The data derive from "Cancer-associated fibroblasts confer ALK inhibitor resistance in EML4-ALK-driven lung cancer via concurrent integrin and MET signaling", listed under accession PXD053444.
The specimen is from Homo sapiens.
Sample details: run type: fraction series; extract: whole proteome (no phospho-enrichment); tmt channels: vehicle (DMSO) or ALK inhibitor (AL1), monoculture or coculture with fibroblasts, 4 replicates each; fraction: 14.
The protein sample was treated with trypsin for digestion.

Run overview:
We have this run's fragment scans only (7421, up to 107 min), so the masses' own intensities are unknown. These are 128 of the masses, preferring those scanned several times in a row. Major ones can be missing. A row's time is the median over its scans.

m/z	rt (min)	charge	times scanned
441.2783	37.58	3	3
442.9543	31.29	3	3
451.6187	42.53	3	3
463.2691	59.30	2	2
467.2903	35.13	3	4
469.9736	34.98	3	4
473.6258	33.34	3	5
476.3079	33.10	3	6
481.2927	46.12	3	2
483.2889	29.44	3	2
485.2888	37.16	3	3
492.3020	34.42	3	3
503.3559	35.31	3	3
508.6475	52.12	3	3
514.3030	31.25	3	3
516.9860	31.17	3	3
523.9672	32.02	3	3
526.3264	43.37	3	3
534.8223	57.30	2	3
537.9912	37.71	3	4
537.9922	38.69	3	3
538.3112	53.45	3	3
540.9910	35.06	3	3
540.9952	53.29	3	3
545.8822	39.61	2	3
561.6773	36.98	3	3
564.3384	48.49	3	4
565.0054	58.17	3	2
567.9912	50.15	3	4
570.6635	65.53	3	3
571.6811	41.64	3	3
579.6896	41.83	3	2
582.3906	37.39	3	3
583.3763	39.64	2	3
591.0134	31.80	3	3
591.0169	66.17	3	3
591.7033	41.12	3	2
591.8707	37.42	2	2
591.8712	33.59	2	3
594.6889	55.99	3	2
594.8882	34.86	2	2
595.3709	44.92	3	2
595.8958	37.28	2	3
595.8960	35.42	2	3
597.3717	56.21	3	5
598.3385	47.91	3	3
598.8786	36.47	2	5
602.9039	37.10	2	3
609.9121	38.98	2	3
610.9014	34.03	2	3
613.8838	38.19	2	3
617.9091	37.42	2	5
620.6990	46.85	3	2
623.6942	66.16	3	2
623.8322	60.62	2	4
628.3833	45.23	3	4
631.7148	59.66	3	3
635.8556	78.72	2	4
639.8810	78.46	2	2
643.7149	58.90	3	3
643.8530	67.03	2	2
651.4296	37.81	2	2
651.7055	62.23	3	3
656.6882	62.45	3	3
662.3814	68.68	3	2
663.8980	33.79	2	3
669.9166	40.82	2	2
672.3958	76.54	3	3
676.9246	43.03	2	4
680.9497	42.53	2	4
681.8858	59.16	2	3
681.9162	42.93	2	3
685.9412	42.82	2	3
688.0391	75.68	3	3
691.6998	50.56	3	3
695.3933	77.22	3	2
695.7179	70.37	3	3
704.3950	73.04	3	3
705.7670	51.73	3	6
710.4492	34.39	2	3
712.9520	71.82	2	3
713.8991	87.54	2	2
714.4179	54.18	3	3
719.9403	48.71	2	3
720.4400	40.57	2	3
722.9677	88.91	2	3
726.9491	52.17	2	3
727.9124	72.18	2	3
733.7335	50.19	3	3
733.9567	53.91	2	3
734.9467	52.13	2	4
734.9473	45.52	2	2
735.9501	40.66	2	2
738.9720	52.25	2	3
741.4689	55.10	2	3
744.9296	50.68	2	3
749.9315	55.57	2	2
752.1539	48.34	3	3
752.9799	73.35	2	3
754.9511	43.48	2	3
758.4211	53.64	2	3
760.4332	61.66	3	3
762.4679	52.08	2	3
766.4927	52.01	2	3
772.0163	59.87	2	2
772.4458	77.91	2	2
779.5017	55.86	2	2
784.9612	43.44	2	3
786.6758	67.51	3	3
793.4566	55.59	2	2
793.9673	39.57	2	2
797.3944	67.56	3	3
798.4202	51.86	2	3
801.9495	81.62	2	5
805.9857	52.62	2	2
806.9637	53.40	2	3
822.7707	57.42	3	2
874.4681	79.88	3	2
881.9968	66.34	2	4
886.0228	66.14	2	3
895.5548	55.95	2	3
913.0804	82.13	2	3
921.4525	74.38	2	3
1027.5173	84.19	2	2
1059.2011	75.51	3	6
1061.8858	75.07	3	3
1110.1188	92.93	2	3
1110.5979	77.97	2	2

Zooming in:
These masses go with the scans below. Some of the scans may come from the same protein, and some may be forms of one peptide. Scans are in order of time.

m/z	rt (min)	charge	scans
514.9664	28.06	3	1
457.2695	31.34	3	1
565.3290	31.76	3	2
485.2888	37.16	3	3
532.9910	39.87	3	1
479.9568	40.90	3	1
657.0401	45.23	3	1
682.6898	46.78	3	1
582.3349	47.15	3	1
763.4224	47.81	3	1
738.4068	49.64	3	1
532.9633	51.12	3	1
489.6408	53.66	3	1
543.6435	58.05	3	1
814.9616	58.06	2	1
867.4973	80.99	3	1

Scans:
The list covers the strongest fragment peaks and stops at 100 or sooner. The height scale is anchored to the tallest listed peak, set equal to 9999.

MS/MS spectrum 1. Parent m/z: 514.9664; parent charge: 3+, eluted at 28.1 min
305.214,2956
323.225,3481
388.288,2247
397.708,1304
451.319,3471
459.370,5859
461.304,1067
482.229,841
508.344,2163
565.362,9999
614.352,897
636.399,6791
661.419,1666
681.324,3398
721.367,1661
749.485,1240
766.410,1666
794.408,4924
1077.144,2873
Annotated peaks:
m/z 451.319: y1 +K[TMTpro]
m/z 508.344: y2 +G
m/z 565.362: y3 +G
m/z 636.399: y4 +A
m/z 749.485: y5 +I
m/z 482.229: b4
m/z 681.324: b7 +AGA
m/z 794.408: b8 +I
m/z 397.708: b8++
m/z 766.410: a8
m/z 305.214: intact tag
Candidate: RMGHAGAIIAGGK[TMTpro], almost certain, 99%

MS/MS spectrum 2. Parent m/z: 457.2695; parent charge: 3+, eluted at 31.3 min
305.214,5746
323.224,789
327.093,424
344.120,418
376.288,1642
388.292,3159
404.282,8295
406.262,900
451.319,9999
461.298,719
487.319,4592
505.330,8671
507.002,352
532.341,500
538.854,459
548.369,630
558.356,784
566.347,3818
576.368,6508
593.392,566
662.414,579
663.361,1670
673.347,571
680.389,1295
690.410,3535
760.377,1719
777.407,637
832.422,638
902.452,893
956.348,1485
Annotated peaks:
m/z 451.319: y1 +K[TMTpro]
m/z 566.347: y2 +D
m/z 680.389: y3 +N
m/z 404.282: b1 +[TMTpro]-V
m/z 505.330: b2 +T
m/z 576.368: b3 +A
m/z 690.410: b4 +N
m/z 663.361: y3-NH3
m/z 777.407: y4-NH3
m/z 487.319: b2-H2O
m/z 558.356: b3-H2O
m/z 902.452: b6-NH3
m/z 376.288: a1
m/z 548.369: a3
m/z 662.414: a4
m/z 344.120: internal-NND
m/z 305.214: intact tag
Candidate: [TMTpro]-VTANNDK[TMTpro], almost certain, 99%

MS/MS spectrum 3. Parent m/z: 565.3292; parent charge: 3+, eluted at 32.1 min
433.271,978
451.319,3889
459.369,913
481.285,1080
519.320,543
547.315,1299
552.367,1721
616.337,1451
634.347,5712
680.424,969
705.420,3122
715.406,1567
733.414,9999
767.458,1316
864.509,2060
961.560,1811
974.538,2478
Annotated peaks:
m/z 451.319: y1 +K[TMTpro]
m/z 552.367: y2 +T
m/z 680.424: y3 +Q
m/z 767.458: y4 +S
m/z 864.509: y5 +P
m/z 961.560: y6 +P
m/z 481.285: y6++
m/z 433.271: b1 +[TMTpro]-Q
m/z 547.315: b2 +N
m/z 634.347: b3 +S
m/z 733.414: b4 +V
m/z 616.337: b3-H2O
m/z 715.406: b4-H2O
m/z 519.320: a2
m/z 705.420: a4
Candidate: [TMTpro]-QNSVPPSQTK[TMTpro], almost certain, 99%

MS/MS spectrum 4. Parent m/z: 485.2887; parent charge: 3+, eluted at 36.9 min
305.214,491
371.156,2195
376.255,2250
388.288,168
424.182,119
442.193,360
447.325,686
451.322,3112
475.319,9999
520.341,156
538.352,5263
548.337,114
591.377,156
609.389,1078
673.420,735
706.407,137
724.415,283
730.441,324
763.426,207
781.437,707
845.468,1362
Annotated peaks:
m/z 451.322: y1 +K[TMTpro]
m/z 538.352: y2 +S
m/z 609.389: y3 +A
m/z 724.415: y4 +D
m/z 781.437: y5 +G
m/z 376.255: b1 +[TMTpro]-A
m/z 475.319: b2 +V
m/z 673.420: b4 +PT
m/z 730.441: b5 +G
m/z 845.468: b6 +D
m/z 520.341: y2-H2O
m/z 591.377: y3-H2O
m/z 706.407: y4-H2O
m/z 763.426: y5-H2O
m/z 447.325: a2
m/z 371.156: internal-PTGD
m/z 442.193: internal-PTGDA
m/z 305.214: intact tag
Candidate: [TMTpro]-AVPTGDASK[TMTpro], almost certain, 99%

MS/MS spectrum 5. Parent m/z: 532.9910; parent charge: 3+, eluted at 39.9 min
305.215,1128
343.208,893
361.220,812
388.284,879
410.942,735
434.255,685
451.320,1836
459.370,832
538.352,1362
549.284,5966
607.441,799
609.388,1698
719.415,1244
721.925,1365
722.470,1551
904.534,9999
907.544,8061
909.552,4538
Annotated peaks:
m/z 451.320: y1 +K[TMTpro]
m/z 538.352: y2 +S
m/z 609.388: y3 +A
m/z 722.470: y4 +L
m/z 434.255: b1 +[TMTpro]-E
m/z 549.284: b2 +D
m/z 305.215: intact tag
Candidate: [TMTpro]-EDGRLLASK[TMTpro], highly likely, 95%

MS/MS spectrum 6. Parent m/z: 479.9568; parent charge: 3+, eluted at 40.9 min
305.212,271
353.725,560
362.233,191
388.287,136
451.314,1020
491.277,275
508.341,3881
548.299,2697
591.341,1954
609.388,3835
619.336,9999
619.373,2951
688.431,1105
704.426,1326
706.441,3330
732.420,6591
Annotated peaks:
m/z 508.341: y2 +GK[TMTpro]
m/z 609.388: y3 +T
m/z 706.441: y4 +P
m/z 353.725: y4++
m/z 362.233: b1 +[TMTpro]-G
m/z 491.277: b2 +E
m/z 548.299: b3 +G
m/z 619.336: b4 +A
m/z 732.420: b5 +L
m/z 688.431: y4-H2O
m/z 591.341: a4
m/z 704.426: a5
m/z 305.212: intact tag
Candidate: [TMTpro]-GEGALPTGK[TMTpro], almost certain, 99%

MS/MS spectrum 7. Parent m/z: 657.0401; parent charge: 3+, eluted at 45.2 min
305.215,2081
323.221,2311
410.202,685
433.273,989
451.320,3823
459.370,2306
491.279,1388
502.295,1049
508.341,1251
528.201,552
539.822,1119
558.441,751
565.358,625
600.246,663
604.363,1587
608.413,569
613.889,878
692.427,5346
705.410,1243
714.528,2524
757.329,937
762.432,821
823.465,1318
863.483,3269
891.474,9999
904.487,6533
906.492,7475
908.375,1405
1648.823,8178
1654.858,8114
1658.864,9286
Annotated peaks:
m/z 451.320: y1 +K[TMTpro]
m/z 508.341: y2 +G
m/z 692.427: y4 +PS
m/z 823.465: y5 +M
m/z 539.822: y7++ +VR
m/z 491.279: b2 +[TMTpro]-GE
m/z 604.363: b3 +I
m/z 705.410: b4 +T
m/z 762.432: b5 +G
m/z 891.474: b6 +E
m/z 863.483: a6
m/z 305.215: intact tag
Candidate: [TMTpro]-GEITGEVRMPSGK[TMTpro], about even, 50% or [TMTpro]-GELTGEVRMPSGK[TMTpro], about even, 50%
Mass alone cannot separate the I and L versions.

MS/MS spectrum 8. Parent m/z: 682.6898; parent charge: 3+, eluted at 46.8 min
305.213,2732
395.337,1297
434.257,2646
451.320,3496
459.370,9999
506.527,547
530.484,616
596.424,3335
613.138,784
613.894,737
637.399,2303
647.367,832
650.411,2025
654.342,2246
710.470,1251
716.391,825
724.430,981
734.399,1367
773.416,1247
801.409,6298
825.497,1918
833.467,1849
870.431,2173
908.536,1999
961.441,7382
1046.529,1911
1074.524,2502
Annotated peaks:
m/z 451.320: y1 +K[TMTpro]
m/z 637.399: y2 +W
m/z 724.430: y3 +S
m/z 434.257: b1 +[TMTpro]-E
m/z 647.367: b3 +VN
m/z 734.399: b4 +S
m/z 833.467: b5 +V
m/z 716.391: b4-H2O
m/z 305.213: intact tag
Candidate: [TMTpro]-EVNSVNC[Carbamidomethyl]NTSWK[TMTpro], almost certain, 99%

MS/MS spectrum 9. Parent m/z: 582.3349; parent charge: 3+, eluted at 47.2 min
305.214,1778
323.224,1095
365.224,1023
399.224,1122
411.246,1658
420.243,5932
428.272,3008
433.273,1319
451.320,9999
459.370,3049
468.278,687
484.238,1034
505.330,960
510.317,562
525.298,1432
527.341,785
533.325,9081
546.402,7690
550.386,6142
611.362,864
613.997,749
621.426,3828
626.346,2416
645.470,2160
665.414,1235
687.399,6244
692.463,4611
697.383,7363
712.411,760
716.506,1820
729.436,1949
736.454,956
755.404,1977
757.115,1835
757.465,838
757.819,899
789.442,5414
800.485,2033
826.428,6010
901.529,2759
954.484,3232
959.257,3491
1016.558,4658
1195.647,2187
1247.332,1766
Annotated peaks:
m/z 428.272: y3 +PRR
m/z 527.341: y4 +V
m/z 729.436: y6 +TT
m/z 365.224: y6++
m/z 420.243: b1 +[TMTpro]-D
m/z 533.325: b2 +I
m/z 687.399: b4 +PG
m/z 800.485: b5 +L
m/z 901.529: b6 +T
m/z 1016.558: b7 +D
m/z 411.246: y3-NH3
m/z 510.317: y4-NH3
m/z 611.362: y5-NH3
m/z 712.411: y6-NH3
m/z 1195.647: y11-NH3
m/z 505.330: a2
m/z 399.224: internal-TTVP
m/z 484.238: internal-PGLTD
m/z 305.214: intact tag
Candidate: [TMTpro]-DIPGLTDTTVPRR, almost certain, 99%

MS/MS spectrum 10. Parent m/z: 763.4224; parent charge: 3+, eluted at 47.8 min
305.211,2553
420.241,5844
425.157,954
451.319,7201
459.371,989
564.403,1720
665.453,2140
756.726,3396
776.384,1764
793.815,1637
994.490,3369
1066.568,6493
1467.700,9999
Annotated peaks:
m/z 451.319: y1 +K[TMTpro]
m/z 564.403: y2 +I
m/z 665.453: y3 +T
m/z 420.241: b1 +[TMTpro]-D
m/z 776.384: b4 +NNQ
m/z 994.490: b6 +FA
m/z 1467.700: b11
Candidate: [TMTpro]-DNNQFASASLDRTIK[TMTpro], almost certain, 99%

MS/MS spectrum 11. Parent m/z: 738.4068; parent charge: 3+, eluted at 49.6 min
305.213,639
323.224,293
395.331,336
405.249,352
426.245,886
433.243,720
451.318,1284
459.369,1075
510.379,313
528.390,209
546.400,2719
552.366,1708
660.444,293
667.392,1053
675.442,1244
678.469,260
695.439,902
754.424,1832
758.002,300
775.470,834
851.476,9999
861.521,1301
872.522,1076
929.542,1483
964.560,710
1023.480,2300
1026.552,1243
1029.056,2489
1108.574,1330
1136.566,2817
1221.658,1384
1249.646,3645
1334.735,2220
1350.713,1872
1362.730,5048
Annotated peaks:
m/z 451.318: y1 +K[TMTpro]
m/z 552.366: y2 +T
m/z 667.392: y3 +D
m/z 754.424: y4 +S
m/z 851.476: y5 +P
m/z 426.245: y5++
m/z 964.560: y6 +L
m/z 1023.480: b10
m/z 1136.566: b11 +L
m/z 1249.646: b12 +L
m/z 1362.730: b13 +L
m/z 1108.574: a11
m/z 1221.658: a12
m/z 1334.735: a13
m/z 305.213: intact tag
Candidate: TRTFNTSTGGLLLPSDTK[TMTpro], highly likely, 90%

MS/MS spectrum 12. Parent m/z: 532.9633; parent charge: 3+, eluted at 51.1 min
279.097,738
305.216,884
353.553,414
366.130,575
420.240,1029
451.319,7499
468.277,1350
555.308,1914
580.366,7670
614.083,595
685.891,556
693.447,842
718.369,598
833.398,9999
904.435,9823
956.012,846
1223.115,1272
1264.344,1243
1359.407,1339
Annotated peaks:
m/z 451.319: y1 +K[TMTpro]
m/z 580.366: y2 +E
m/z 693.447: y3 +L
m/z 468.277: b1 +[TMTpro]-Y
m/z 555.308: b2 +S
m/z 718.369: b3 +Y
m/z 833.398: b4 +D
m/z 904.435: b5 +A
m/z 279.097: internal-YD
m/z 366.130: internal-SYD
m/z 305.216: intact tag
Candidate: [TMTpro]-YSYDALEK[TMTpro], almost certain, 99%

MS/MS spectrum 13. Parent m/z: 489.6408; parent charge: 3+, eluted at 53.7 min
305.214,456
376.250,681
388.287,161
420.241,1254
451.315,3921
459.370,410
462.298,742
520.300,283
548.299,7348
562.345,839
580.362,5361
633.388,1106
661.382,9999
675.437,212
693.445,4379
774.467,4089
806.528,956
Annotated peaks:
m/z 451.315: y1 +K[TMTpro]
m/z 580.362: y2 +E
m/z 693.445: y3 +L
m/z 806.528: y4 +L
m/z 420.241: b1 +[TMTpro]-D
m/z 548.299: b2 +Q
m/z 661.382: b3 +L
m/z 774.467: b4 +L
m/z 562.345: y2-H2O
m/z 675.437: y3-H2O
m/z 520.300: a2
m/z 633.388: a3
m/z 305.214: intact tag
Candidate: [TMTpro]-DQLLLEK[TMTpro], more likely than not, 65% or [TMTpro]-DQILLEK[TMTpro], less likely, 35%
Mass alone cannot separate the I and L versions.

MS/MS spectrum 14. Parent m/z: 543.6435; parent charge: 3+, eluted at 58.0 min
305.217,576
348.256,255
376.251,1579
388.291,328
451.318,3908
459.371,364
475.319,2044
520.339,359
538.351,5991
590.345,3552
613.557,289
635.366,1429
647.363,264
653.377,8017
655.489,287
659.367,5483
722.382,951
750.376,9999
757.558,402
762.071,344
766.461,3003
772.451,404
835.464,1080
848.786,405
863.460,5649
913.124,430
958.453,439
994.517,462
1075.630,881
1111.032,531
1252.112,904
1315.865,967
Annotated peaks:
m/z 451.318: y1 +K[TMTpro]
m/z 538.351: y2 +S
m/z 653.377: y3 +D
m/z 766.461: y4 +L
m/z 376.251: b1 +[TMTpro]-A
m/z 475.319: b2 +V
m/z 590.345: b3 +D
m/z 750.376: b4 +C[Carbamidomethyl]
m/z 863.460: b5 +L
m/z 520.339: y2-H2O
m/z 635.366: y3-H2O
m/z 348.256: a1
m/z 722.382: a4
m/z 835.464: a5
Candidate: [TMTpro]-AVDC[Carbamidomethyl]LLDSK[TMTpro], almost certain, 99%

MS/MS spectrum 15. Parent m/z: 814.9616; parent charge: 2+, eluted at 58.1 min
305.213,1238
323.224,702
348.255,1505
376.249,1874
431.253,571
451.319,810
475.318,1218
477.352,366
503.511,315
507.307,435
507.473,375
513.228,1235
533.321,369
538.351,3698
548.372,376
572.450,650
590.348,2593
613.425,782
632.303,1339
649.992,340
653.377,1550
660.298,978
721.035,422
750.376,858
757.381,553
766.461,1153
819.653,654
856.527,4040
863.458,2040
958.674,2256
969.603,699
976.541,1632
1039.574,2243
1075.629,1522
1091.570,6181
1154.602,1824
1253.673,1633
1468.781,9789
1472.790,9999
Same neutral mass as scan 14, in a different charge state and at about the same time. Shared peaks include that scan's b2, b3, b4, b5, y1, y2, y3 and y4.
Annotated peaks:
m/z 451.319: y1 +K[TMTpro]
m/z 538.351: y2 +S
m/z 653.377: y3 +D
m/z 766.461: y4 +L
m/z 1039.574: y6 +C[Carbamidomethyl]L
m/z 1154.602: y7 +D
m/z 1253.673: y8 +V
m/z 376.249: b1 +[TMTpro]-A
m/z 475.318: b2 +V
m/z 590.348: b3 +D
m/z 750.376: b4 +C[Carbamidomethyl]
m/z 863.458: b5 +L
m/z 976.541: b6 +L
m/z 1091.570: b7 +D
m/z 348.255: a1
m/z 305.213: intact tag
Candidate: [TMTpro]-AVDC[Carbamidomethyl]LLDSK[TMTpro], almost certain, 99%

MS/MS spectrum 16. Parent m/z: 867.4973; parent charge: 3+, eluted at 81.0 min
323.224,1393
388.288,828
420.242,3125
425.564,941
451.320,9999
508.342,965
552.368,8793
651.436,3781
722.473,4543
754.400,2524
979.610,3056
Annotated peaks:
m/z 451.320: y1 +K[TMTpro]
m/z 552.368: y2 +T
m/z 651.436: y3 +V
m/z 722.473: y4 +A
m/z 979.610: y7 +GSL
m/z 420.242: b1 +[TMTpro]-D
Candidate: [TMTpro]-DM[Oxidation]AAVQRTLMALGSLAVTK[TMTpro], about even, 50% or [TMTpro]-DMAAVQRTLM[Oxidation]ALGSLAVTK[TMTpro], about even, 40%
The peaks do not settle the modification site.

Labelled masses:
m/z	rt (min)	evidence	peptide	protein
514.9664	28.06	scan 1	RMGHAGAIIAGGK[TMTpro]	SUCLG1
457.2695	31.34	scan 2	[TMTpro]-VTANNDK[TMTpro]	FLNA
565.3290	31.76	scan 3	[TMTpro]-QNSVPPSQTK[TMTpro]	MTDH
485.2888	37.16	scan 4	[TMTpro]-AVPTGDASK[TMTpro]	FLNA
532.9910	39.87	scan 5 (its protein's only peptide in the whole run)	[TMTpro]-EDGRLLASK[TMTpro]	FGF2 (rests on one peptide)
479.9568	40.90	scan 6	[TMTpro]-GEGALPTGK[TMTpro]	MTDH
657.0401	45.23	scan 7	[TMTpro]-GEITGEVRMPSGK[TMTpro] (I or L uncertain)	FLNA (or a close relative)
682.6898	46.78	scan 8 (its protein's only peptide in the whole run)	[TMTpro]-EVNSVNC[Carbamidomethyl]NTSWK[TMTpro]	ITPR3 (or a close relative) (rests on one peptide)
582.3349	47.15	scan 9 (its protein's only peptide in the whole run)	[TMTpro]-DIPGLTDTTVPRR	RPS6 (rests on one peptide)
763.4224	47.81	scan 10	[TMTpro]-DNNQFASASLDRTIK[TMTpro]	COPB2
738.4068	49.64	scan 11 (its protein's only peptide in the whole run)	TRTFNTSTGGLLLPSDTK[TMTpro]	XRCC6 (rests on one peptide)
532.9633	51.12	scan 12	[TMTpro]-YSYDALEK[TMTpro]	ATP13A1
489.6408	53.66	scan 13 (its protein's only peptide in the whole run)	[TMTpro]-DQLLLEK[TMTpro] (I or L uncertain)	GOLGB1 (or a close relative) (rests on one peptide)
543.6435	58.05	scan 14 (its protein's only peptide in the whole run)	[TMTpro]-AVDC[Carbamidomethyl]LLDSK[TMTpro]	SEC62 (rests on one peptide)
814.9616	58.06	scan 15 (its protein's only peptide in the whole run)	[TMTpro]-AVDC[Carbamidomethyl]LLDSK[TMTpro]	SEC62 (rests on one peptide)
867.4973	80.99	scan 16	[TMTpro]-DM[Oxidation]AAVQRTLMALGSLAVTK[TMTpro] (site uncertain)	TAGLN

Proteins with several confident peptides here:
- Scans 2, 4 and 7: 3 peptides of Filamin-A (FLNA, P21333). These scans cover residues 332-338, 1636-1644 and 1802-1814 of its 2647 residues. 1 of the peptides could also come from a close relative.
- Scans 3 and 6: 2 peptides of Protein LYRIC (MTDH, Q86UE4). These scans cover residues 433-441 and 552-561 of its 582 residues.